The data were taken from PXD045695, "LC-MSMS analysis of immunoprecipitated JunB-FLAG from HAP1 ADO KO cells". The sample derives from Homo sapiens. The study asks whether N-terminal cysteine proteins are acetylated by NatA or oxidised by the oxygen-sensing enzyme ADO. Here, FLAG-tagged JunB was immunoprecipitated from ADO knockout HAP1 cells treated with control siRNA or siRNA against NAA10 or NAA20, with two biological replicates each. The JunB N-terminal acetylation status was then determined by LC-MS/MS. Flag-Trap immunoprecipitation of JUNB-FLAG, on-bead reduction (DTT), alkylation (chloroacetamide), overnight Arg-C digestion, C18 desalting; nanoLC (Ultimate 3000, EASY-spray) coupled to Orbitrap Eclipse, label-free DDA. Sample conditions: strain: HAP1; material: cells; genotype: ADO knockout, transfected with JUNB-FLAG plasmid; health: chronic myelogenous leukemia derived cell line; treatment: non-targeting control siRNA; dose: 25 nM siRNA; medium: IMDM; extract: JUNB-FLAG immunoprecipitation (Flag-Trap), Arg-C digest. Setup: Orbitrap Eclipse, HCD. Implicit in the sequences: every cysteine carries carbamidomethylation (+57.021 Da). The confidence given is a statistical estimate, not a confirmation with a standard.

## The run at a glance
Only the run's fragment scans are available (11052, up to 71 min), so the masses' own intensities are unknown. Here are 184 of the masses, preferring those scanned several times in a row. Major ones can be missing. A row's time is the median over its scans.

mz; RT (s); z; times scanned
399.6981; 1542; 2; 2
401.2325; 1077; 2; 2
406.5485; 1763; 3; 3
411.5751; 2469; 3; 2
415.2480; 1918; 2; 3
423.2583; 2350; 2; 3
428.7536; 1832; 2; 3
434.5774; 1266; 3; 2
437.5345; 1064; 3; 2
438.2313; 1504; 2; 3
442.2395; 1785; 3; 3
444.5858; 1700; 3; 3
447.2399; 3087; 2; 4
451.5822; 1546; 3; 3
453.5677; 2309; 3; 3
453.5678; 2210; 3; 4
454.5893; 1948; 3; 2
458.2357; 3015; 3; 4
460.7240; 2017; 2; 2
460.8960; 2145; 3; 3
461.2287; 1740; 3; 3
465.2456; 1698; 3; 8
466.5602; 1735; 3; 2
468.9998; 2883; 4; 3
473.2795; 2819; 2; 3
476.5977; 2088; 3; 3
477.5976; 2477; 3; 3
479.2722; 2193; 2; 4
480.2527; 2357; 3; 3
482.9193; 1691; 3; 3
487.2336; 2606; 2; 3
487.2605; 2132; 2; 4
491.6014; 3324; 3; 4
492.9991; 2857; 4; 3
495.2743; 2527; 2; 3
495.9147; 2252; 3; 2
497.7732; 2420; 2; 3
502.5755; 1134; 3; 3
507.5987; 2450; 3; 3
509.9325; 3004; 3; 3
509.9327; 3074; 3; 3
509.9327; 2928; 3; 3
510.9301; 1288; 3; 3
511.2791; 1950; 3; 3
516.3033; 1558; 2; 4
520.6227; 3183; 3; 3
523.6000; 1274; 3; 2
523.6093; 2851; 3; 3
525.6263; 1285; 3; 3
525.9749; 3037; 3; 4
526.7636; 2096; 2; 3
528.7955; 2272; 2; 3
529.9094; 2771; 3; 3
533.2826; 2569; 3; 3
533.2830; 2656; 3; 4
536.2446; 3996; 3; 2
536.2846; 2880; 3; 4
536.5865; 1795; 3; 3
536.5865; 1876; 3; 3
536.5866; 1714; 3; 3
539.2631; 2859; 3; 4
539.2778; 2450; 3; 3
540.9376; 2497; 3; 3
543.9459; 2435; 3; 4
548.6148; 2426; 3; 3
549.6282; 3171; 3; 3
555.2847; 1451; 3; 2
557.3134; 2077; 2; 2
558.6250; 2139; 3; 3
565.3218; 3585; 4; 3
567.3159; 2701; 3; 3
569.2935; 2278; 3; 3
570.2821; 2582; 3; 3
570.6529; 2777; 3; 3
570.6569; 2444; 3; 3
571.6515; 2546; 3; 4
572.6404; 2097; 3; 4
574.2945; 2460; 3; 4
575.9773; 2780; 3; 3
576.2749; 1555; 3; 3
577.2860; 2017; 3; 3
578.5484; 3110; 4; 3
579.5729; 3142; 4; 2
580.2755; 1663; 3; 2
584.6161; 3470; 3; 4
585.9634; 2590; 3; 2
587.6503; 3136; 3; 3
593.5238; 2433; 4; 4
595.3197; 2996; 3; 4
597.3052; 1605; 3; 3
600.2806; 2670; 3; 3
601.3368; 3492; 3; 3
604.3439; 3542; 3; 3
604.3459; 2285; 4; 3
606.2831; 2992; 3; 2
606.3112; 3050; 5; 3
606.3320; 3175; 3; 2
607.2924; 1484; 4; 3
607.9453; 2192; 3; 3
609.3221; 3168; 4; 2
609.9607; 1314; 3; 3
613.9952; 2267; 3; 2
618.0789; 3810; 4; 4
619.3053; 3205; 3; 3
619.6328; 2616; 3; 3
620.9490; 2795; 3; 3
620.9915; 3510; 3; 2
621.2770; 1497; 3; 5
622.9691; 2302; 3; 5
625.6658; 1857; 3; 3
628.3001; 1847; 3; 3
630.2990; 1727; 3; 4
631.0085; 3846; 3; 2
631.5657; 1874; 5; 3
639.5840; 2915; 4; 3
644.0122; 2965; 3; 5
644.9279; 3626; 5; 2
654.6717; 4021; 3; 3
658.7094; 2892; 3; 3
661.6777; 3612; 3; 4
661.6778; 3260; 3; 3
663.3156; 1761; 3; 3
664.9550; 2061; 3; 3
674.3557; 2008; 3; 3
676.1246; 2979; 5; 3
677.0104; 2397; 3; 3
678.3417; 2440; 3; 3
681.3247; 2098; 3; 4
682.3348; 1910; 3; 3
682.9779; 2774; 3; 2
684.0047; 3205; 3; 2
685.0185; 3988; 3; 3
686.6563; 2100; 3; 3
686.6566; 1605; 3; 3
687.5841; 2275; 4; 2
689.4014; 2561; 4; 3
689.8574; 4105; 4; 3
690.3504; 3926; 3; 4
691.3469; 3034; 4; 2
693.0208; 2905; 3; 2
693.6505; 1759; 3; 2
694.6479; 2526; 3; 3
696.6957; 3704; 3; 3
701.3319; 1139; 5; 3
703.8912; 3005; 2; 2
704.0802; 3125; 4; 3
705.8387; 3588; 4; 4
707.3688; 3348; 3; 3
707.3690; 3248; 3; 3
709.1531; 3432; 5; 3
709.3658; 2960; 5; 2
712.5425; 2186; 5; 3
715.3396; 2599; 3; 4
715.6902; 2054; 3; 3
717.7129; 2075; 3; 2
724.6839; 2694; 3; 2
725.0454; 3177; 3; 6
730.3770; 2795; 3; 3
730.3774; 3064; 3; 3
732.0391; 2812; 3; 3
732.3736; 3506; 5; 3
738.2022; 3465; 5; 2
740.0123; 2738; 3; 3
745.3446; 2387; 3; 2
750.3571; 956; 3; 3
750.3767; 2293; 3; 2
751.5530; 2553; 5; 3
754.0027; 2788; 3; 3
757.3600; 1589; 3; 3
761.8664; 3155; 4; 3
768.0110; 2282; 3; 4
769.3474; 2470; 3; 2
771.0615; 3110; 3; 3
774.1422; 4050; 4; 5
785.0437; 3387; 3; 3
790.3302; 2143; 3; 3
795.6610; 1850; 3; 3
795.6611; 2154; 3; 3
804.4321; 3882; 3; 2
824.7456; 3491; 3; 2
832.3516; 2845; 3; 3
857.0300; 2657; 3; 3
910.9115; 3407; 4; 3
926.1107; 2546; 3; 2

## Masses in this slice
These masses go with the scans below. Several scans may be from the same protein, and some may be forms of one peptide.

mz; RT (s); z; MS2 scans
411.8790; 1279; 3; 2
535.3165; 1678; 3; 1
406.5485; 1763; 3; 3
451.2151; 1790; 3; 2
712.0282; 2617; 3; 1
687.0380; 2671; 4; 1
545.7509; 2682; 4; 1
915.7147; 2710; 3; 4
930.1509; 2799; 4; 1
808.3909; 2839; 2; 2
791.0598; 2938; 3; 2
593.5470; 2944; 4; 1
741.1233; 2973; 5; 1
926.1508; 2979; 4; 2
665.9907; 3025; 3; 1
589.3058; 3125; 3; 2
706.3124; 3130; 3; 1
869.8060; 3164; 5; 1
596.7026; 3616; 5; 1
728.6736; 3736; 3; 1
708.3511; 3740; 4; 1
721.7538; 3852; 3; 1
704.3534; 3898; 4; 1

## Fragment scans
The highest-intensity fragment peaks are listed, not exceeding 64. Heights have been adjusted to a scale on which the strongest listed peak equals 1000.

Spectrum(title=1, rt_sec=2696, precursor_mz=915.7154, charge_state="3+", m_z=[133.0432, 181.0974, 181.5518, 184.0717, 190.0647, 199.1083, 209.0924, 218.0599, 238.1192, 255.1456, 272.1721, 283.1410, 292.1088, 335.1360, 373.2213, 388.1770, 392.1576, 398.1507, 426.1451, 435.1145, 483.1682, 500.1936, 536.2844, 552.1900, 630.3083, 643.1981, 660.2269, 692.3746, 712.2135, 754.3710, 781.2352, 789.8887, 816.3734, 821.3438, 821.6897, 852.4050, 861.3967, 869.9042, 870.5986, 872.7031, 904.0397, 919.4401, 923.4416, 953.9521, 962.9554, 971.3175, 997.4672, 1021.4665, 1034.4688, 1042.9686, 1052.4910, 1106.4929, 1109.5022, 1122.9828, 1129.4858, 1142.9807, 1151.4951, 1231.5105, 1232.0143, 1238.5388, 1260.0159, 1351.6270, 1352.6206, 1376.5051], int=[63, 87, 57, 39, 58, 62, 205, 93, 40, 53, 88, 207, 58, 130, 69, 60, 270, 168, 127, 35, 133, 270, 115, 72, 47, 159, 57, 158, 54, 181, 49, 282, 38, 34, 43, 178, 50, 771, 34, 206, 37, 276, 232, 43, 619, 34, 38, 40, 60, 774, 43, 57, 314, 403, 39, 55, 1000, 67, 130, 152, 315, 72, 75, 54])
Fragment ions: 272.1721 (y2 +PR) | 373.2213 (y3 +T) | 536.2844 (y4 +Y) | 692.3746 (y6 +GV) | 852.4050 (y7 +C) | 923.4416 (y8 +A) | 1052.4910 (y9 +E) | 1109.5022 (y10 +G) | 1238.5388 (y11 +E) | 1351.6270 (y12 +L) | 754.3710 (y13(2+) +R) | 789.8887 (y14(2+) +A) | 869.9042 (y15(2+) +C) | 919.4401 (y16(2+) +V) | 962.9554 (y17(2+) +S) | 1042.9686 (y18(2+) +C) | 1122.9828 (y19(2+) +C) | 1151.4951 (y20(2+) +G) | 1231.5105 (y21(2+) +C) | 821.3438 (y21(3+)) | 1260.0159 (y22(2+) +G) | 872.7031 (y23(3+) +P) | 255.1456 (y2-NH3) | 1034.4688 (y9-H2O) | 861.3967 (y15-NH3(2+)) | 953.9521 (y17-H2O(2+)) | 1142.9807 (y20-NH3(2+)) | 209.0924 (b2-H2O) | 426.1451 (b4-H2O) | 483.1682 (b5-H2O) | 643.1981 (b6-H2O) | 1376.5051 (b12-H2O) | 199.1083 (a2) | 190.0647 (GC-CO internal) | 218.0599 (GC internal) | 388.1770 (CAR internal) | 435.1145 (GCGC internal) | 133.0432 (imm. C(cam)) | 1232.0143 (y21(2+) 13C) | 1352.6206 (y12 13C)
Matches:
#1 EPGCGCCSVCARLEGEACGVYTPR | 99%
Protein: Insulin-like growth factor-binding protein 2 (IGFBP2, P18065)

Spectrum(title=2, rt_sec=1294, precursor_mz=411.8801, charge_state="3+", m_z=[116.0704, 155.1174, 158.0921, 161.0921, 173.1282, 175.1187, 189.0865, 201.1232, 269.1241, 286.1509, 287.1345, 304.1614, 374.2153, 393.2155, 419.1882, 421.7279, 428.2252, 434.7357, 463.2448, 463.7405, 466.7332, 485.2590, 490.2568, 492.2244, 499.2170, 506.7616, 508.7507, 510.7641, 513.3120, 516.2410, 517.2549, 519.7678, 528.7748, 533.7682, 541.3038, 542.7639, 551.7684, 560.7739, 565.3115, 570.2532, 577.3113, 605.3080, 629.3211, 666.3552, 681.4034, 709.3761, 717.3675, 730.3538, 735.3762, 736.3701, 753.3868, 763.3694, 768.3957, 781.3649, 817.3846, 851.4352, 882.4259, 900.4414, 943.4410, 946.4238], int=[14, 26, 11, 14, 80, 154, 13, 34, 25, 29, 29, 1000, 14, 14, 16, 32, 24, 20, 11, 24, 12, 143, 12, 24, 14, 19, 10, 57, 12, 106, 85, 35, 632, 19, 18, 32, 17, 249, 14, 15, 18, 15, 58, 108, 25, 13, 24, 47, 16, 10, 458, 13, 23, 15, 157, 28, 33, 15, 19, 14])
Fragment ions: 175.1187 (y1 +R) | 304.1614 (y2 +E) | 419.1882 (y3 +D) | 516.2410 (y4 +P) | 629.3211 (y5 +L) | 393.2155 (y6(2+) +R) | 466.7332 (y7(2+) +M[Oxidation]) | 517.2549 (y8(2+) +T) | 560.7739 (y9(2+) +S) | 201.1232 (b2 +IS) | 605.3080 (b5 +TM[Oxidation]R) | 158.0921 (y1-NH3) | 286.1509 (y2-H2O) | 287.1345 (y2-NH3) | 499.2170 (y4-NH3) | 768.3957 (y6-NH3) | 434.7357 (y7-CH4SO(2+)) | 485.2590 (y8-CH4SO(2+)) | 528.7748 (y9-CH4SO(2+)) | 551.7684 (y9-H2O(2+)) | 173.1282 (a2) | 577.3113 (a5) | 161.0921 (ST-CO internal) | 189.0865 (ST internal) | 492.2244 (STM[Oxidation]R internal)
Matches:
#1 ISTM[Oxidation]RLPDER | 99%
Protein: Insulin-like growth factor-binding protein 2 (IGFBP2, P18065)

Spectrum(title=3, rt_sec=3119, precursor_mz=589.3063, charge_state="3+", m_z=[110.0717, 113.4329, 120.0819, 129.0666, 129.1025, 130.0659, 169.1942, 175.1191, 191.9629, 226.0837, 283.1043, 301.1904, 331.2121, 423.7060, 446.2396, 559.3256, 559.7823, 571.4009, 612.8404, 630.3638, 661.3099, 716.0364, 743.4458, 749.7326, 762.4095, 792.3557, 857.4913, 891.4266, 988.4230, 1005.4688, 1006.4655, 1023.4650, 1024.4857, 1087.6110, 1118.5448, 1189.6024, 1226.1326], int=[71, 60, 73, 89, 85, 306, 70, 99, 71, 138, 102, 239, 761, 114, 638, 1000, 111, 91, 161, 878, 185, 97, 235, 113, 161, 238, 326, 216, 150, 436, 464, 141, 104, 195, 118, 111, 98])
Fragment ions: 175.1191 (y1 +R) | 331.2121 (y3 +GV) | 446.2396 (y4 +D) | 559.3256 (y5 +L) | 630.3638 (y6 +A) | 743.4458 (y7 +L) | 857.4913 (y8 +N) | 1087.6110 (y10 +MV) | 612.8404 (y11(2+) +H) | 1023.4650 (b9) | 226.0837 (b2-H2O) | 283.1043 (b3-H2O) | 661.3099 (b6-H2O) | 792.3557 (b7-H2O) | 891.4266 (b8-H2O) | 1005.4688 (b9-H2O) | 1118.5448 (b10-H2O) | 559.7823 (b10-H2O(2+)) | 1189.6024 (b11-H2O) | 110.0717 (imm. H) | 1006.4655 (b9-H2O 13C)
Matches:
#1 ENGQLHMVNLALDGVR | 99%
Protein: Leucine-rich repeat-containing protein 42 (LRRC42, Q9Y546)

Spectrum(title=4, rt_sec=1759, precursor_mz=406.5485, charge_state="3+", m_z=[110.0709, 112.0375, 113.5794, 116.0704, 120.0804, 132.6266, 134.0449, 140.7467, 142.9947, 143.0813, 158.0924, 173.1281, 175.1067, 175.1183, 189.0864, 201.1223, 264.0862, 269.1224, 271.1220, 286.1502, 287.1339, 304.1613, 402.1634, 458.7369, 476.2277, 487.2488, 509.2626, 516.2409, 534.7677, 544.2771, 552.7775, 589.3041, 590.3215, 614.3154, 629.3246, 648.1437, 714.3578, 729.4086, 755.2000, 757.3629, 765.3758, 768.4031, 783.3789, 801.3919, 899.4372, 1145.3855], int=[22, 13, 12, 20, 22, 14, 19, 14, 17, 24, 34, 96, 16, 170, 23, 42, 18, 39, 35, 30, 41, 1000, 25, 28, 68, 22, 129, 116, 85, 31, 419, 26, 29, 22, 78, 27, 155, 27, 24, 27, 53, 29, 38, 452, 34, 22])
Compared with scan 2, the neutral mass is about 15.99 Da lighter. Shared peaks include scan 2's b2, y1, y2, y4 and y5. Moved by the same mass, divided by the ion's charge: scan 2's y7(2+) to 458.7369, y8(2+) to 509.2626, y9(2+) to 552.7775.
Fragment ions: 175.1183 (y1 +R) | 304.1613 (y2 +E) | 516.2409 (y4 +PD) | 629.3246 (y5 +L) | 458.7369 (y7(2+) +MR) | 509.2626 (y8(2+) +T) | 552.7775 (y9(2+) +S) | 201.1223 (b2 +IS) | 158.0924 (y1-NH3) | 286.1502 (y2-H2O) | 287.1339 (y2-NH3) | 402.1634 (y3-NH3) | 768.4031 (y6-NH3) | 899.4372 (y7-NH3) | 173.1281 (a2) | 189.0864 (ST internal) | 476.2277 (STMR internal)
Matches:
#1 ISTMRLPDER | 99%
Protein: Insulin-like growth factor-binding protein 2 (IGFBP2, P18065)

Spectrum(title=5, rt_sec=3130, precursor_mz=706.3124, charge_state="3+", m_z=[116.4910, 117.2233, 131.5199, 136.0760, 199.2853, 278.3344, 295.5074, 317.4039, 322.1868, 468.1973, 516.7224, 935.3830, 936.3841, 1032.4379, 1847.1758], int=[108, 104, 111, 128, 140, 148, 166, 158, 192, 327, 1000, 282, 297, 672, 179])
Fragment ions: 935.3830 (y7) | 468.1973 (y7(2+)) | 1032.4379 (y8 +P) | 516.7224 (y8(2+)) | 136.0760 (imm. Y) | 936.3841 (y7 13C)
Matches:
#1 LSYVYDWSAPPSQCCQR | 60%
Protein: Beta-1,3-galactosyltransferase 6 (B3GALT6, Q96L58), if the peptide is right

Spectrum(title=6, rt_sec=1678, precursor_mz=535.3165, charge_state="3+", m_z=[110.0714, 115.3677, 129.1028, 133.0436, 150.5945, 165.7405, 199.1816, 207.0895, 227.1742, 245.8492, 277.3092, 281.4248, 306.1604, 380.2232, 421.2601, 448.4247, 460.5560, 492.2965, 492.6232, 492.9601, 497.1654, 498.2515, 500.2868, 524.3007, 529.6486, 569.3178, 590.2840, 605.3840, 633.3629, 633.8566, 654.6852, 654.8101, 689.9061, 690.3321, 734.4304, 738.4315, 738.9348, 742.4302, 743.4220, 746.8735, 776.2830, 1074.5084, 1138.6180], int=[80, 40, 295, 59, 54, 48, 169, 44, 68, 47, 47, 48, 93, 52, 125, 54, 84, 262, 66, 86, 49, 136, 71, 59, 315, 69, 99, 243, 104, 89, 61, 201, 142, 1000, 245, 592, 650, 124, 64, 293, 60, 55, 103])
Fragment ions: 421.2601 (y3 +VFR) | 492.2965 (y4 +A) | 605.3840 (y5 +L) | 734.4304 (y6 +E) | 569.3178 (y10(2+)) | 633.3629 (y11(2+) +K) | 689.9061 (y12(2+) +L) | 738.4315 (y13(2+) +P) | 492.6232 (y13(3+)) | 742.4302 (b7) | 500.2868 (b9(2+) +KE) | 529.6486 (precursor-NH3(3+)) | 492.9601 (y13(3+) 13C) | 738.9348 (y13(2+) 13C)
Matches:
#1 KPLKSGMKELAVFR | 99%
Protein: Insulin-like growth factor-binding protein 2 (IGFBP2, P18065)

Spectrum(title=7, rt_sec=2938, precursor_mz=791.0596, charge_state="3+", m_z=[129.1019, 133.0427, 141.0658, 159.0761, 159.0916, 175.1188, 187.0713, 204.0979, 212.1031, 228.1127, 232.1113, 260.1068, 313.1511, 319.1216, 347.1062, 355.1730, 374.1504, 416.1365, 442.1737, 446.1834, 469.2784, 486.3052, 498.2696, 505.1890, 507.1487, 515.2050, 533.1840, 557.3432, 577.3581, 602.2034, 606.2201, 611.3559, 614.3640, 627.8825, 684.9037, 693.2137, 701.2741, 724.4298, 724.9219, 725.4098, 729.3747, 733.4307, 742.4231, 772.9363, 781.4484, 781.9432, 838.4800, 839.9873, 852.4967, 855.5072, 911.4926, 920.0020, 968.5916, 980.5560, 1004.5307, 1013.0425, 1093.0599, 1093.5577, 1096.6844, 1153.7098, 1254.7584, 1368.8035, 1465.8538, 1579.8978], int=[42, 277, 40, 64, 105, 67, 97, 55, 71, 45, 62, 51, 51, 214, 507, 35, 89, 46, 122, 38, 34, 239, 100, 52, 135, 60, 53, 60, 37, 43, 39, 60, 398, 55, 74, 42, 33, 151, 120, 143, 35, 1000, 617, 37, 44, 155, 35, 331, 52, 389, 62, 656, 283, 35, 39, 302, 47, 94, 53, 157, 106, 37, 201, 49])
Fragment ions: 175.1188 (y1 +R) | 486.3052 (y4 +PTI) | 557.3432 (y5 +A) | 614.3640 (y6 +G) | 742.4231 (y7 +Q) | 855.5072 (y8 +I) | 968.5916 (y9 +L) | 1096.6844 (y10 +K) | 1153.7098 (y11 +G) | 577.3581 (y11(2+)) | 1254.7584 (y12 +T) | 627.8825 (y12(2+)) | 1368.8035 (y13 +N) | 684.9037 (y13(2+)) | 1465.8538 (y14 +P) | 733.4307 (y14(2+)) | 1579.8978 (y15 +N) | 839.9873 (y16(2+) +V) | 920.0020 (y17(2+) +C) | 1013.0425 (y18(2+) +W) | 1093.0599 (y19(2+) +C) | 187.0713 (b2 +GE) | 347.1062 (b3 +C) | 533.1840 (b4 +W) | 693.2137 (b5 +C) | 469.2784 (y4-NH3) | 838.4800 (y8-NH3) | 724.4298 (y14-H2O(2+)) | 724.9219 (y14-NH3(2+)) | 781.4484 (y15-H2O(2+)) | 781.9432 (y15-NH3(2+)) | 911.4926 (y17-NH3(2+)) | 1004.5307 (y18-NH3(2+)) | 159.0761 (a2) | 505.1890 (a4) | 212.1031 (NP internal) | 232.1113 (CV-CO internal) | 260.1068 (CV internal) | 313.1511 (PNT internal) | 374.1504 (CVN internal) | 498.2696 (PNTGK internal) | 507.1487 (CWC internal) | 606.2201 (CWCV internal) | 611.3559 (PNTGKL internal) | 133.0427 (imm. C(cam)) | 159.0916 (imm. W) | 1093.5577 (y19(2+) 13C)
Matches:
#1 GECWCVNPNTGKLIQGAPTIR | 99%
Protein: Insulin-like growth factor-binding protein 2 (IGFBP2, P18065)

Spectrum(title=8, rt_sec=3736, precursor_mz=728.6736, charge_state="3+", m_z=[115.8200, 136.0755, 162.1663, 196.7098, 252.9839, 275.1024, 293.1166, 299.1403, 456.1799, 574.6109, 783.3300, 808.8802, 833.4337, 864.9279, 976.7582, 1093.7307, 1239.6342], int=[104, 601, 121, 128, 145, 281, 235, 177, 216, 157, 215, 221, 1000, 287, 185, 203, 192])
Fragment ions: 833.4337 (y7) | 864.9279 (y15(2+)) | 293.1166 (b2 +[Acetyl]-SY) | 456.1799 (b3 +Y) | 275.1024 (b2-H2O) | 136.0755 (imm. Y)
Matches:
#1 [Acetyl]-SYYLSSENHLDPGPIYMR | 60%
Protein: Leucine-rich repeat-containing protein 42 (LRRC42, Q9Y546), if the peptide is right

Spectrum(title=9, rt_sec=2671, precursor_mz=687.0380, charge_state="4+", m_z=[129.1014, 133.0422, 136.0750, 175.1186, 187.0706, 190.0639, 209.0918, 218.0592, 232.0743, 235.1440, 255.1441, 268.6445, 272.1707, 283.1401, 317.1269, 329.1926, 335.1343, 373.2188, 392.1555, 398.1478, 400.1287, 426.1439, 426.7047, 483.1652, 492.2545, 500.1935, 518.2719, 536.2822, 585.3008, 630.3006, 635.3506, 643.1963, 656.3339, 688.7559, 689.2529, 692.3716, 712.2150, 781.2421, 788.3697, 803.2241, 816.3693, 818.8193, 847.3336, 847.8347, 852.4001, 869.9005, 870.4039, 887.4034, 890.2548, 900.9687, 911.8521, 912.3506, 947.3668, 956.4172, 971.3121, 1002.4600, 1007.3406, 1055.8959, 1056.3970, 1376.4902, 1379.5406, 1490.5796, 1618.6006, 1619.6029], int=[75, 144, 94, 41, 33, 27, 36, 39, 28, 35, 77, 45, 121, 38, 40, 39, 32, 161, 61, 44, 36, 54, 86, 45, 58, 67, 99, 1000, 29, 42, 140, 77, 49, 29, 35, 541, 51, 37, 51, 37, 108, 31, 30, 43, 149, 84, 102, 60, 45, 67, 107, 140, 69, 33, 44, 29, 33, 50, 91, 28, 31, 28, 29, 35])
Same neutral mass as scan 1, in a different charge state and at about the same time. Shared peaks include scan 1's y2, y3, y4, y6, y7 and y15(2+).
Fragment ions: 175.1186 (y1 +R) | 272.1707 (y2 +P) | 373.2188 (y3 +T) | 536.2822 (y4 +Y) | 268.6445 (y4(2+)) | 635.3506 (y5 +V) | 692.3716 (y6 +G) | 852.4001 (y7 +C) | 426.7047 (y7(2+)) | 869.9005 (y15(2+)) | 1007.3406 (b9) | 818.8193 (b14(2+)) | 847.3336 (b15(2+) +G) | 911.8521 (b16(2+) +E) | 947.3668 (b17(2+) +A) | 1055.8959 (b19(2+) +CG) | 255.1441 (y2-NH3) | 518.2719 (y4-H2O) | 209.0918 (b2-H2O) | 426.1439 (b4-H2O) | 483.1652 (b5-H2O) | 643.1963 (b6-H2O) | 803.2241 (b7-H2O) | 890.2548 (b8-H2O) | 1376.4902 (b12-H2O) | 688.7559 (b12-H2O(2+)) | 1619.6029 (b14-NH3) | 187.0706 (EG internal) | 190.0639 (GC-CO internal) | 218.0592 (GC internal) | 232.0743 (CA internal) | 317.1269 (CGV internal) | 133.0422 (imm. C(cam)) | 136.0750 (imm. Y) | 689.2529 (b12-H2O(2+) 13C) | 847.8347 (b15(2+) 13C) | 870.4039 (y15(2+) 13C) | 912.3506 (b16(2+) 13C) | 1056.3970 (b19(2+) 13C)
Matches:
#1 EPGCGCCSVCARLEGEACGVYTPR | 90%
Protein: Insulin-like growth factor-binding protein 2 (IGFBP2, P18065)

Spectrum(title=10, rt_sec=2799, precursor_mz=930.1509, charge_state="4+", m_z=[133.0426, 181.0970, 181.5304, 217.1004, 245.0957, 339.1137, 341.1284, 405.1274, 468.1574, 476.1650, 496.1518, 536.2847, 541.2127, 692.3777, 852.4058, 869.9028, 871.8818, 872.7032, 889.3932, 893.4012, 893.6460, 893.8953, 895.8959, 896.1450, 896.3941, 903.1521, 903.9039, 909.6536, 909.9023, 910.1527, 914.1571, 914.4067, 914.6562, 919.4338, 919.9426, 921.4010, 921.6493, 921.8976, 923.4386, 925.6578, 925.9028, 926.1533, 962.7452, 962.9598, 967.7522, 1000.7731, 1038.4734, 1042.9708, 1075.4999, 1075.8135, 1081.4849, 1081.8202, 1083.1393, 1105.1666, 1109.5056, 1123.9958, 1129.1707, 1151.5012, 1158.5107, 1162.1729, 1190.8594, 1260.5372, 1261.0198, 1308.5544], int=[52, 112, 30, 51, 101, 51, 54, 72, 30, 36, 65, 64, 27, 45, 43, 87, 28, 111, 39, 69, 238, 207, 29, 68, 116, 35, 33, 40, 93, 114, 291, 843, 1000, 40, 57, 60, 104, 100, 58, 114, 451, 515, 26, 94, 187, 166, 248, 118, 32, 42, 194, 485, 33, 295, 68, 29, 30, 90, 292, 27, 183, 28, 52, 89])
Against scan 1, the neutral mass is about 972.45 Da heavier. Shared peaks include scan 1's y8, y10, y15(2+), y16(2+), y17(2+), y18(2+), y20(2+) and y23(3+).
Fragment ions: 536.2847 (y4) | 692.3777 (y6 +GV) | 852.4058 (y7 +C) | 923.4386 (y8 +A) | 1109.5056 (y10 +GE) | 869.9028 (y15(2+)) | 919.4338 (y16(2+) +V) | 962.9598 (y17(2+) +S) | 1042.9708 (y18(2+) +C) | 1151.5012 (y20(2+) +GC) | 1308.5544 (y23(2+) +PGC) | 872.7032 (y23(3+)) | 967.7522 (y25(3+) +RE) | 1000.7731 (y26(3+) +V) | 1038.4734 (y27(3+) +L) | 1081.4849 (y28(3+) +E) | 1105.1666 (y29(3+) +A) | 1158.5107 (y30(3+) +C) | 1190.8594 (y31(3+) +P) | 893.4012 (y31(4+)) | 245.0957 (b2 +M[Oxidation]P) | 405.1274 (b3 +C) | 476.1650 (b4 +A) | 181.0970 (b2-CH4SO) | 341.1284 (b3-CH4SO) | 541.2127 (b5-CH4SO) | 217.1004 (a2) | 914.1571 (precursor-CH4SO(4+)) | 925.6578 (precursor-H2O(4+)) | 925.9028 (precursor-NH3(4+)) | 133.0426 (imm. C(cam)) | 893.6460 (y31(4+) 13C) | 893.8953 (y31(4+) 13C2) | 914.4067 (precursor-CH4SO(4+) 13C) | 914.6562 (precursor-CH4SO(4+) 13C2) | 919.9426 (y16(2+) 13C) | 926.1533 (precursor-NH3(4+) 13C) | 1081.8202 (y28(3+) 13C)
Matches:
#1 M[Oxidation]PCAELVREPGCGCCSVCARLEGEACGVYTPR | 99%
Protein: Insulin-like growth factor-binding protein 2 (IGFBP2, P18065)

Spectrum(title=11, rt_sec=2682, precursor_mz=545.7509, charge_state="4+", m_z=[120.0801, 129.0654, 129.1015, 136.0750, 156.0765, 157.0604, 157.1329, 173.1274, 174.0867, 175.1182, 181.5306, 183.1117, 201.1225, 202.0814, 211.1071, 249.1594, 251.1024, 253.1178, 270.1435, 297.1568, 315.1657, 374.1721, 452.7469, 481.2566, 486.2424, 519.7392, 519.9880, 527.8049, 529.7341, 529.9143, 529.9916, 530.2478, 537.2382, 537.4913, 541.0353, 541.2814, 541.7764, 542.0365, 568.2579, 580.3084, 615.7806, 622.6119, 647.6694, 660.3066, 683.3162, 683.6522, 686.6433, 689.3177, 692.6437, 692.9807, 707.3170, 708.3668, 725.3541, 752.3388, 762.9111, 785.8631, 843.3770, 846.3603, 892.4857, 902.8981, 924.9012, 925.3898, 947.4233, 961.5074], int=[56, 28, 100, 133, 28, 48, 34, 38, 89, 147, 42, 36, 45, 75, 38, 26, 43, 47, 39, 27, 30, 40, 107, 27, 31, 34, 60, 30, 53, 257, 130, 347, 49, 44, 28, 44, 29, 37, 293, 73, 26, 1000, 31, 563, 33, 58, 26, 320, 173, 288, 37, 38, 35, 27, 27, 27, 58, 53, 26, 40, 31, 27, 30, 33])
Fragment ions: 175.1182 (y1 +R) | 529.9143 (y12(3+)) | 568.2579 (y13(3+) +D) | 622.6119 (y14(3+) +Y) | 660.3066 (y15(3+) +L) | 689.3177 (y16(3+) +S) | 202.0814 (b2 +NS) | 315.1657 (b3 +L) | 785.8631 (y12-NH3(2+)) | 843.3770 (y13-NH3(2+)) | 924.9012 (y14-NH3(2+)) | 297.1568 (b3-H2O) | 174.0867 (a2) | 173.1274 (SL-CO internal) | 183.1117 (SL-H2O internal) | 201.1225 (SL internal) | 136.0750 (imm. Y) | 530.2478 (y12(3+) 13C)
Matches:
#1 NSLYDMARYEREQYADR | 90%
Protein: RNA-binding protein 4 (RBM4, Q9BWF3)

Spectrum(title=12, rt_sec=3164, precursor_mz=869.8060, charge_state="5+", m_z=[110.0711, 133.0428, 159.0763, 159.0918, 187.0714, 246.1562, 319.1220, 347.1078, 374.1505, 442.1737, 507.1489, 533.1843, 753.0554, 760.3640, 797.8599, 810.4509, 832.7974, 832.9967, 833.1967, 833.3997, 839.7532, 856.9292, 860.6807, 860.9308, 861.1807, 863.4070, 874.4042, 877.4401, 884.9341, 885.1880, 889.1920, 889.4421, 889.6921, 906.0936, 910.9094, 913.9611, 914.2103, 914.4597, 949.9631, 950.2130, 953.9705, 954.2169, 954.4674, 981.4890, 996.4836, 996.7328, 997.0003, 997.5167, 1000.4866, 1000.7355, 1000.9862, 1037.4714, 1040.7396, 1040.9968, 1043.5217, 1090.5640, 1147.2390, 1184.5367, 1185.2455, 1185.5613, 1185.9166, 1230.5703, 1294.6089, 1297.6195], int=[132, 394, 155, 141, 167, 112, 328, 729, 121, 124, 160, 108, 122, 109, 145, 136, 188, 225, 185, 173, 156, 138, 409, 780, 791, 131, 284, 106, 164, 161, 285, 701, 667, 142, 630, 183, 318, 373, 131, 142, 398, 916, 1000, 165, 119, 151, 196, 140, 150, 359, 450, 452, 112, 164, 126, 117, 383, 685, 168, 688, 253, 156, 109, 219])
Against scan 7, the neutral mass is about 1973.84 Da heavier. The peaks in common include that scan's b2, b3 and b4.
Fragment ions: 246.1562 (y2 +AR) | 760.3640 (y6) | 874.4042 (y7 +N) | 1037.4714 (y8 +Y) | 1184.5367 (y9 +F) | 1297.6195 (y10 +L) | 797.8599 (y12(2+) +CH) | 910.9094 (y14(2+) +PE) | 1230.5703 (y20(2+)) | 1294.6089 (y22(2+) +GA) | 863.4070 (y22(3+)) | 906.0936 (y23(3+) +Q) | 981.4890 (y25(3+) +LI) | 1147.2390 (y30(3+)) | 1185.2455 (y31(3+) +N) | 187.0714 (b2 +GE) | 347.1078 (b3 +C) | 533.1843 (b4 +W) | 159.0763 (a2) | 374.1505 (CVN internal) | 507.1489 (CWC internal) | 110.0711 (imm. H) | 133.0428 (imm. C(cam)) | 159.0918 (imm. W)
Matches:
#1 GECWCVNPNTGKLIQGAPTIRGDPECHLFYNEQQEAR | 90%
Protein: Insulin-like growth factor-binding protein 2 (IGFBP2, P18065)

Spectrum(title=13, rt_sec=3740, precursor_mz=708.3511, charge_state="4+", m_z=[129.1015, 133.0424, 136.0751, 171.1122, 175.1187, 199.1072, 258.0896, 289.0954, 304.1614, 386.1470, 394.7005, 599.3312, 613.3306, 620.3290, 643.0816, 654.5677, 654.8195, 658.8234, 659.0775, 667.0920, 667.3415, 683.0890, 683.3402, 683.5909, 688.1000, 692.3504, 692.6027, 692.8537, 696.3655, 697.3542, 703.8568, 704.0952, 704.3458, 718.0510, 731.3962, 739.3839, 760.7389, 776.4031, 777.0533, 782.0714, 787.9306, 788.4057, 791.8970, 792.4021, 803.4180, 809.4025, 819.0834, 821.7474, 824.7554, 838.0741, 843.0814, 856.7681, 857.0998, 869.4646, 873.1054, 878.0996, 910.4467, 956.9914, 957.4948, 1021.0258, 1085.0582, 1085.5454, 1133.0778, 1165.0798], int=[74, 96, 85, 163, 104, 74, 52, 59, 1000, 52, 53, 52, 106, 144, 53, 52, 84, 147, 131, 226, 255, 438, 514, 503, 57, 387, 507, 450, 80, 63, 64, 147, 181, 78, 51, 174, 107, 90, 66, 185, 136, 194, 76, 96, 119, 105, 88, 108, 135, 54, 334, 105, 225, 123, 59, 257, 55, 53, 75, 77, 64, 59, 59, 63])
Fragment ions: 175.1187 (y1 +R) | 304.1614 (y2 +E) | 620.3290 (y15(3+)) | 696.3655 (y17(3+) +LD) | 739.3839 (y18(3+) +E) | 782.0714 (y19(3+) +Q) | 824.7554 (y20(3+) +Q) | 878.0996 (y21(3+) +C) | 658.8234 (y21(4+)) | 910.4467 (y22(3+) +P) | 683.0890 (y22(4+)) | 199.1072 (b2 +TP) | 843.0814 (b21(3+)) | 171.1122 (a2) | 692.3504 (precursor-CH4SO(4+)) | 703.8568 (precursor-H2O(4+)) | 704.0952 (precursor-NH3(4+)) | 386.1470 (PCQ internal) | 133.0424 (imm. C(cam)) | 659.0775 (y21(4+) 13C) | 683.3402 (y22(4+) 13C) | 683.5909 (y22(4+) 13C2) | 692.6027 (precursor-CH4SO(4+) 13C) | 692.8537 (precursor-CH4SO(4+) 13C2) | 704.3458 (precursor-NH3(4+) 13C)
Matches:
#1 TPCQQELDQVLERISTM[Oxidation]RLPDER | 90%
Protein: Insulin-like growth factor-binding protein 2 (IGFBP2, P18065)

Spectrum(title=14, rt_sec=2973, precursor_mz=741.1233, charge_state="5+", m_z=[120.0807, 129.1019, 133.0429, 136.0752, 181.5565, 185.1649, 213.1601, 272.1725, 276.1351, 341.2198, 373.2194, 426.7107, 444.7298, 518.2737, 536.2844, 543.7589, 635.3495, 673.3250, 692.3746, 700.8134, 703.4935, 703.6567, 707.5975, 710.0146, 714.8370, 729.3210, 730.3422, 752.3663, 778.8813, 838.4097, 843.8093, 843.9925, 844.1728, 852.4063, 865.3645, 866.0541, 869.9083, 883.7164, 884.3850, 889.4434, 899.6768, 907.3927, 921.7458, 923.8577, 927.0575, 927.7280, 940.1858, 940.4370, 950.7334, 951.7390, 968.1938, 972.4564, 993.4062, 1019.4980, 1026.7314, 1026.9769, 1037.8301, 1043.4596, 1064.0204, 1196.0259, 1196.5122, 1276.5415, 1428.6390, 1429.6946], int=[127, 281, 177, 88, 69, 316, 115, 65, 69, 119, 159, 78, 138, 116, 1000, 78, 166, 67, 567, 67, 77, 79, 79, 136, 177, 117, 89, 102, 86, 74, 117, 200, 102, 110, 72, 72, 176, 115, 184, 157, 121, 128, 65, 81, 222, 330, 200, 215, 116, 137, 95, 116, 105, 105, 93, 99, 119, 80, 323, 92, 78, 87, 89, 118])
Relative to scan 10, this peptide measures about 15.99 Da lighter. Shared peaks include scan 10's y4, y6, y7 and y15(2+).
Fragment ions: 272.1725 (y2 +PR) | 373.2194 (y3 +T) | 536.2844 (y4 +Y) | 635.3495 (y5 +V) | 692.3746 (y6 +G) | 852.4063 (y7 +C) | 426.7107 (y7(2+)) | 869.9083 (y15(2+)) | 543.7589 (b9(2+)) | 700.8134 (b12(2+) +PGC) | 729.3210 (b13(2+) +G) | 927.0575 (b24(3+)) | 950.7334 (b25(3+) +A) | 518.2737 (y4-H2O) | 940.4370 (b8-NH3) | 923.8577 (b16-H2O(2+)) | 133.0429 (imm. C(cam)) | 136.0752 (imm. Y)
Matches:
#1 MPCAELVREPGCGCCSVCARLEGEACGVYTPR | 90%
Protein: Insulin-like growth factor-binding protein 2 (IGFBP2, P18065)

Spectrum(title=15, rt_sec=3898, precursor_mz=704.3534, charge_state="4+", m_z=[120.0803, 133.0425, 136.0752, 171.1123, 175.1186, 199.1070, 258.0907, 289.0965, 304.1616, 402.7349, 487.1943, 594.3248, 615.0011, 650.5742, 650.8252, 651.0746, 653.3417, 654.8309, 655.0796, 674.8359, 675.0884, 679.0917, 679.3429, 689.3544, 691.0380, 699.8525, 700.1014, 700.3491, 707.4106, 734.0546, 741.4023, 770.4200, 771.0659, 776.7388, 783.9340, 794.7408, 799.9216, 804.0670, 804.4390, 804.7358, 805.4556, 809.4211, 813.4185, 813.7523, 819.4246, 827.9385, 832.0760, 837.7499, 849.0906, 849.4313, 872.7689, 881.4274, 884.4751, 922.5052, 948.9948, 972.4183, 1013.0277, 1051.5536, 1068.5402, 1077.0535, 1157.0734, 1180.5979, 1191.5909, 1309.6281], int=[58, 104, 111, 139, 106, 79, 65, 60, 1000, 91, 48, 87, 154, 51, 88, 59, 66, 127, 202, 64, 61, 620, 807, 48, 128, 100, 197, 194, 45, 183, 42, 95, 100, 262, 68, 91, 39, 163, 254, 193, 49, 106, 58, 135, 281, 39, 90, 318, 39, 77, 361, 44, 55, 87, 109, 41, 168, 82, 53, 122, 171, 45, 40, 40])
Against scan 13, the neutral mass is about 15.99 Da lighter. Recurring here: scan 13's b2, y1 and y2. Shifted by that mass, divided by the ion's charge: that scan's b21(3+) to 837.7499, y15(3+) to 615.0011, y17(3+) to 691.0380, y18(3+) to 734.0546, y19(3+) to 776.7388.
Fragment ions: 175.1186 (y1 +R) | 304.1616 (y2 +E) | 615.0011 (y15(3+)) | 653.3417 (y16(3+) +D) | 691.0380 (y17(3+) +L) | 734.0546 (y18(3+) +E) | 776.7388 (y19(3+) +Q) | 819.4246 (y20(3+) +Q) | 872.7689 (y21(3+) +C) | 654.8309 (y21(4+)) | 679.0917 (y22(4+) +P) | 199.1070 (b2 +TP) | 487.1943 (b4 +CQ) | 972.4183 (b8) | 837.7499 (b21(3+)) | 799.9216 (y13-NH3(2+)) | 171.1123 (a2) | 699.8525 (precursor-H2O(4+)) | 700.1014 (precursor-NH3(4+)) | 133.0425 (imm. C(cam)) | 655.0796 (y21(4+) 13C) | 679.3429 (y22(4+) 13C) | 700.3491 (precursor-NH3(4+) 13C)
Matches:
#1 TPCQQELDQVLERISTMRLPDER | 90%
Protein: Insulin-like growth factor-binding protein 2 (IGFBP2, P18065)

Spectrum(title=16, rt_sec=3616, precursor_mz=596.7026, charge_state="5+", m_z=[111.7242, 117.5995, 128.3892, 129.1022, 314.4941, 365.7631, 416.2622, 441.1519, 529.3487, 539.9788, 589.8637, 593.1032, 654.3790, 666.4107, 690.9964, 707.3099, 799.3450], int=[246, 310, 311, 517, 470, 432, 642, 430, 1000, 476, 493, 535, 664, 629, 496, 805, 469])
Fragment ions: 416.2622 (y4) | 529.3487 (y5 +L) | 666.4107 (y6 +H) | 589.8637 (y12(2+)) | 654.3790 (y13(2+) +E) | 707.3099 (b12(2+)) | 593.1032 (precursor-H2O(5+))
Matches:
#1 RTEKPPESDDEEMKEAAGSLLHLAGIR | 60%
Protein: Forkhead box protein N3 (FOXN3, O00409), if the peptide is right

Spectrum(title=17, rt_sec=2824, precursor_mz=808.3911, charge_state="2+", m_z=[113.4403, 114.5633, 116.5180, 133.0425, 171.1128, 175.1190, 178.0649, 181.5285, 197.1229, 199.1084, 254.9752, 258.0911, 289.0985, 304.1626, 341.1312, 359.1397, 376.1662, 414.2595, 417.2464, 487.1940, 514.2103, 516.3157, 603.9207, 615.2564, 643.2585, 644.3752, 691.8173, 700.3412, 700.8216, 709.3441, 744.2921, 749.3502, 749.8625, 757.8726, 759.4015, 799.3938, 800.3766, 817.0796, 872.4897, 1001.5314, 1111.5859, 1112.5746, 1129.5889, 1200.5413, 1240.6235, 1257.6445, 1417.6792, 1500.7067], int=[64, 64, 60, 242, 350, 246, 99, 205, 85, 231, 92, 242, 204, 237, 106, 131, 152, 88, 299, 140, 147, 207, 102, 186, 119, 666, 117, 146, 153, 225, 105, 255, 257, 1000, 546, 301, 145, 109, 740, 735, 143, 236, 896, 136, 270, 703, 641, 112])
Compared with scan 15, the neutral mass is about 1198.62 Da lighter. The peaks in common include scan 15's b2, b4, y1 and y2.
Fragment ions: 175.1190 (y1 +R) | 304.1626 (y2 +E) | 417.2464 (y3 +L) | 516.3157 (y4 +V) | 644.3752 (y5 +Q) | 759.4015 (y6 +D) | 872.4897 (y7 +L) | 1001.5314 (y8 +E) | 1129.5889 (y9 +Q) | 1257.6445 (y10 +Q) | 1417.6792 (y11 +C) | 709.3441 (y11(2+)) | 757.8726 (y12(2+) +P) | 199.1084 (b2 +TP) | 359.1397 (b3 +C) | 487.1940 (b4 +Q) | 615.2564 (b5 +Q) | 1111.5859 (y9-H2O) | 1240.6235 (y10-NH3) | 700.3412 (y11-H2O(2+)) | 749.3502 (y12-NH3(2+)) | 341.1312 (b3-H2O) | 171.1128 (a2) | 799.3938 (precursor-H2O(2+)) | 258.0911 (PC internal) | 289.0985 (CQ internal) | 514.2103 (PCQQ internal) | 133.0425 (imm. C(cam))
Matches:
#1 TPCQQELDQVLER | 99%
Protein: Insulin-like growth factor-binding protein 2 (IGFBP2, P18065)

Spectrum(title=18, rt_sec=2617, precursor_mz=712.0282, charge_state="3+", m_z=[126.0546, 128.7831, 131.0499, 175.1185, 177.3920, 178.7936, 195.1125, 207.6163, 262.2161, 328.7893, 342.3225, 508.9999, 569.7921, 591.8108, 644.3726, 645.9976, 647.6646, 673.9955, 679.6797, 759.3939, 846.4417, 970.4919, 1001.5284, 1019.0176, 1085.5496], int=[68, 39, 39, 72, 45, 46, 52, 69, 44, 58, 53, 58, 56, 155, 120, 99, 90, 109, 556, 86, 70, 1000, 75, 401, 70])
Relative to scan 17, the neutral mass is about 518.30 Da heavier. Recurring here: that scan's y1, y5, y6 and y8.
Fragment ions: 175.1185 (y1 +R) | 644.3726 (y5) | 759.3939 (y6 +D) | 1001.5284 (y8 +EL) | 970.4919 (y16(2+)) | 1019.0176 (y17(2+) +P) | 679.6797 (y17(3+)) | 195.1125 (b2 +PP)
Matches:
#1 PPPARTPCQQELDQVLER | 90%
Protein: Insulin-like growth factor-binding protein 2 (IGFBP2, P18065)

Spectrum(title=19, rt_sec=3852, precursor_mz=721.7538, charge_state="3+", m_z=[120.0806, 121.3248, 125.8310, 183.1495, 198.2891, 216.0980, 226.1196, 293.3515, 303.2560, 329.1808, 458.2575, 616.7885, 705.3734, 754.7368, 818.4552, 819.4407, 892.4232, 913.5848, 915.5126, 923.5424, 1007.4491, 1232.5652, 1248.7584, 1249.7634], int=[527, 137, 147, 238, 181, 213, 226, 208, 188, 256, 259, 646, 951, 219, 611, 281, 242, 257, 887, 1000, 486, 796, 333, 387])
Fragment ions: 705.3734 (y7) | 818.4552 (y8 +I) | 915.5126 (y9 +P) | 458.2575 (y9(2+)) | 923.5424 (y18(2+)) | 1248.7584 (b12) | 329.1808 (GVTA internal) | 120.0806 (imm. F) | 1249.7634 (b12 13C)
Matches:
#1 GLFPGVRPLPITPIGVTAAMR | 60%
Protein: Forkhead box protein N3 (FOXN3, O00409), if the peptide is right

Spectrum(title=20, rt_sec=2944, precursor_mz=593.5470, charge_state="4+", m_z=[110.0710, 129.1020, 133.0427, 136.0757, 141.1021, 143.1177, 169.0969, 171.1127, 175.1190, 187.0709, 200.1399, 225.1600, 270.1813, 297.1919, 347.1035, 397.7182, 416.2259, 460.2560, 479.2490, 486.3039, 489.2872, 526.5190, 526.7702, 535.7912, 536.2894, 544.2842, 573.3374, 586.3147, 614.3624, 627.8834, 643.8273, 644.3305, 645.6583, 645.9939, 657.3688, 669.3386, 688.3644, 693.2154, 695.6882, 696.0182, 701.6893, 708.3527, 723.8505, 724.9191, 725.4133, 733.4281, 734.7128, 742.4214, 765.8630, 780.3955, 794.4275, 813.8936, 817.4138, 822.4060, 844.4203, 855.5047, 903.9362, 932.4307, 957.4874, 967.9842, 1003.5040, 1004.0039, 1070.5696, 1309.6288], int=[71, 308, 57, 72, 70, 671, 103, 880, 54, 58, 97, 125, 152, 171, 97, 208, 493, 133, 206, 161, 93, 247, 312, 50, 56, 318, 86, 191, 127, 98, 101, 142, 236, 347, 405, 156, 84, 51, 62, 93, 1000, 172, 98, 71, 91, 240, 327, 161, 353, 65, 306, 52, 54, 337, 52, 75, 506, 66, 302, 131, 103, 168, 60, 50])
The same neutral mass as scan 7, at another charge and at about the same time. Shared peaks include scan 7's b5, y1, y4, y6, y7, y8, y12(2+) and y14(2+).
Fragment ions: 175.1190 (y1 +R) | 486.3039 (y4 +PTI) | 614.3624 (y6 +GA) | 742.4214 (y7 +Q) | 855.5047 (y8 +I) | 627.8834 (y12(2+)) | 733.4281 (y14(2+) +PN) | 489.2872 (y14(3+)) | 187.0709 (b2 +GE) | 347.1035 (b3 +C) | 693.2154 (b5 +WC) | 724.9191 (y14-NH3(2+)) | 133.0427 (imm. C(cam))
Matches:
#1 GECWCVNPNTGKLIQGAPTIR | 90%
Protein: Insulin-like growth factor-binding protein 2 (IGFBP2, P18065)

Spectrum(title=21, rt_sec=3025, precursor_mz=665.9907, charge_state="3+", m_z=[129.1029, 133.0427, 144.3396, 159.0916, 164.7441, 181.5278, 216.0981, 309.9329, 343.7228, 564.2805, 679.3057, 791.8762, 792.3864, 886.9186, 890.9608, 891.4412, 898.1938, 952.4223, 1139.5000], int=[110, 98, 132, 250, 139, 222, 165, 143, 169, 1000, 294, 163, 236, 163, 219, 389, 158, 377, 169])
Fragment ions: 564.2805 (y4) | 679.3057 (y5 +D) | 792.3864 (y6 +I) | 952.4223 (y7 +C) | 216.0981 (b2 +SQ) | 133.0427 (imm. C(cam)) | 159.0916 (imm. W)
Matches:
#1 SQSIGKGSLWCIDPEYR | 90%
Protein: Forkhead box protein N3 (FOXN3, O00409)

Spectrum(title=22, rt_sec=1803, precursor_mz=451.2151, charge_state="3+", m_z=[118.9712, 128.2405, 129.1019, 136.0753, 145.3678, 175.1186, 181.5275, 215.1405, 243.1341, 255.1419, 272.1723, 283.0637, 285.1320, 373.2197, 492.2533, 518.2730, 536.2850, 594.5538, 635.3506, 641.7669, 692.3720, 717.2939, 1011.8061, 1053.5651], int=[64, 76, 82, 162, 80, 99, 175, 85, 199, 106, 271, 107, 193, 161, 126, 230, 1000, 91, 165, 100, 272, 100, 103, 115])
Relative to scan 9, the neutral mass is about 1393.50 Da lighter. The peaks in common include that scan's y1, y2, y3, y4, y5 and y6.
Fragment ions: 175.1186 (y1 +R) | 272.1723 (y2 +P) | 373.2197 (y3 +T) | 536.2850 (y4 +Y) | 635.3506 (y5 +V) | 692.3720 (y6 +G) | 243.1341 (b2 +LE) | 717.2939 (b7) | 255.1419 (y2-NH3) | 518.2730 (y4-H2O) | 215.1405 (a2) | 136.0753 (imm. Y)
Matches:
#1 LEGEACGVYTPR | 99%
Protein: Insulin-like growth factor-binding protein 2 (IGFBP2, P18065)

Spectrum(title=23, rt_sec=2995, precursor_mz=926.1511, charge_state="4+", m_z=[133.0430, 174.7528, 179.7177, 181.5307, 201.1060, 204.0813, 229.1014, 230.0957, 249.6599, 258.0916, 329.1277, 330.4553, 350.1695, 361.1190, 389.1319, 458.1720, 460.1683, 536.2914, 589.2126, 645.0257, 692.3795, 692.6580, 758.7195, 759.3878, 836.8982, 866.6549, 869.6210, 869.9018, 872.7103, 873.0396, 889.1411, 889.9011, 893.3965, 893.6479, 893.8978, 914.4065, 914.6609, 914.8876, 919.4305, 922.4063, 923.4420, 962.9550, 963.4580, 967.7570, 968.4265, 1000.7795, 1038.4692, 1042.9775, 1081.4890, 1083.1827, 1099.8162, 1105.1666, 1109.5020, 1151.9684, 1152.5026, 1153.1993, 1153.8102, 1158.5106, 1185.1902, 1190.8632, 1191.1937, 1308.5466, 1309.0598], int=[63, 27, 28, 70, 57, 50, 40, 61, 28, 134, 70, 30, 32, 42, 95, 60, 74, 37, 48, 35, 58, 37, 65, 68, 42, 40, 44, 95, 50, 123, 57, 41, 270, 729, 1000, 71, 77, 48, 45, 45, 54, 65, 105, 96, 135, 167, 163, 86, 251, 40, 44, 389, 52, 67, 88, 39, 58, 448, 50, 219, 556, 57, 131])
Same neutral mass as scan 14, in a different charge state and at about the same time. Shared peaks include scan 14's y4, y6 and y15(2+).
Fragment ions: 536.2914 (y4) | 692.3795 (y6 +GV) | 923.4420 (y8 +AC) | 1109.5020 (y10 +GE) | 869.9018 (y15(2+)) | 919.4305 (y16(2+) +V) | 962.9550 (y17(2+) +S) | 1042.9775 (y18(2+) +C) | 1308.5466 (y23(2+)) | 872.7103 (y23(3+)) | 967.7570 (y25(3+) +RE) | 1000.7795 (y26(3+) +V) | 1038.4692 (y27(3+) +L) | 1081.4890 (y28(3+) +E) | 1105.1666 (y29(3+) +A) | 1158.5106 (y30(3+) +C) | 1190.8632 (y31(3+) +P) | 893.3965 (y31(4+)) | 229.1014 (b2 +MP) | 389.1319 (b3 +C) | 460.1683 (b4 +A) | 589.2126 (b5 +E) | 201.1060 (a2) | 329.1277 (PCA internal) | 361.1190 (CAE internal) | 458.1720 (PCAE internal) | 133.0430 (imm. C(cam)) | 873.0396 (y23(3+) 13C) | 893.6479 (y31(4+) 13C) | 893.8978 (y31(4+) 13C2) | 963.4580 (y17(2+) 13C) | 1191.1937 (y31(3+) 13C)
Matches:
#1 MPCAELVREPGCGCCSVCARLEGEACGVYTPR | 99%
Protein: Insulin-like growth factor-binding protein 2 (IGFBP2, P18065)

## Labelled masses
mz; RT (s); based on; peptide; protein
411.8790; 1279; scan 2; ISTM[Oxidation]RLPDER; IGFBP2
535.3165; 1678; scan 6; KPLKSGMKELAVFR; IGFBP2
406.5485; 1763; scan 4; ISTMRLPDER; IGFBP2
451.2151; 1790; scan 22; LEGEACGVYTPR; IGFBP2
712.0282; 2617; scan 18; PPPARTPCQQELDQVLER; IGFBP2
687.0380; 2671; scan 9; EPGCGCCSVCARLEGEACGVYTPR; IGFBP2
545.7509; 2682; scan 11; NSLYDMARYEREQYADR; RBM4
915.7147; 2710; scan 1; EPGCGCCSVCARLEGEACGVYTPR; IGFBP2
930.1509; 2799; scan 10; M[Oxidation]PCAELVREPGCGCCSVCARLEGEACGVYTPR; IGFBP2
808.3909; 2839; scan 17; TPCQQELDQVLER; IGFBP2
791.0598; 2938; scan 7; GECWCVNPNTGKLIQGAPTIR; IGFBP2
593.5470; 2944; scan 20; GECWCVNPNTGKLIQGAPTIR; IGFBP2
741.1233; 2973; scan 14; MPCAELVREPGCGCCSVCARLEGEACGVYTPR; IGFBP2
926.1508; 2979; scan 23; MPCAELVREPGCGCCSVCARLEGEACGVYTPR; IGFBP2
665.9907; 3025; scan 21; SQSIGKGSLWCIDPEYR; FOXN3
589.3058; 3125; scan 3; ENGQLHMVNLALDGVR; LRRC42
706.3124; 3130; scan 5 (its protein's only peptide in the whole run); LSYVYDWSAPPSQCCQR (uncertain); B3GALT6, if the peptide is right (rests on one peptide)
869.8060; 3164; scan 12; GECWCVNPNTGKLIQGAPTIRGDPECHLFYNEQQEAR; IGFBP2
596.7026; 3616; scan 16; RTEKPPESDDEEMKEAAGSLLHLAGIR (uncertain); FOXN3, if the peptide is right
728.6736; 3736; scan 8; [Acetyl]-SYYLSSENHLDPGPIYMR (uncertain); LRRC42, if the peptide is right
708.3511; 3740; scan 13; TPCQQELDQVLERISTM[Oxidation]RLPDER; IGFBP2
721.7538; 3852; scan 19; GLFPGVRPLPITPIGVTAAMR (uncertain); FOXN3, if the peptide is right
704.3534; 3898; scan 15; TPCQQELDQVLERISTMRLPDER; IGFBP2

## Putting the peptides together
- Scans 1, 2, 4, 6, 7, 9, 10, 12, 13, 14, 15, 17, 18, 20, 22 and 23: 10 peptides of Insulin-like growth factor-binding protein 2 (IGFBP2, P18065). These scans cover residues 73-104, 179-192, 220-247 and 281-317 of its 325 residues.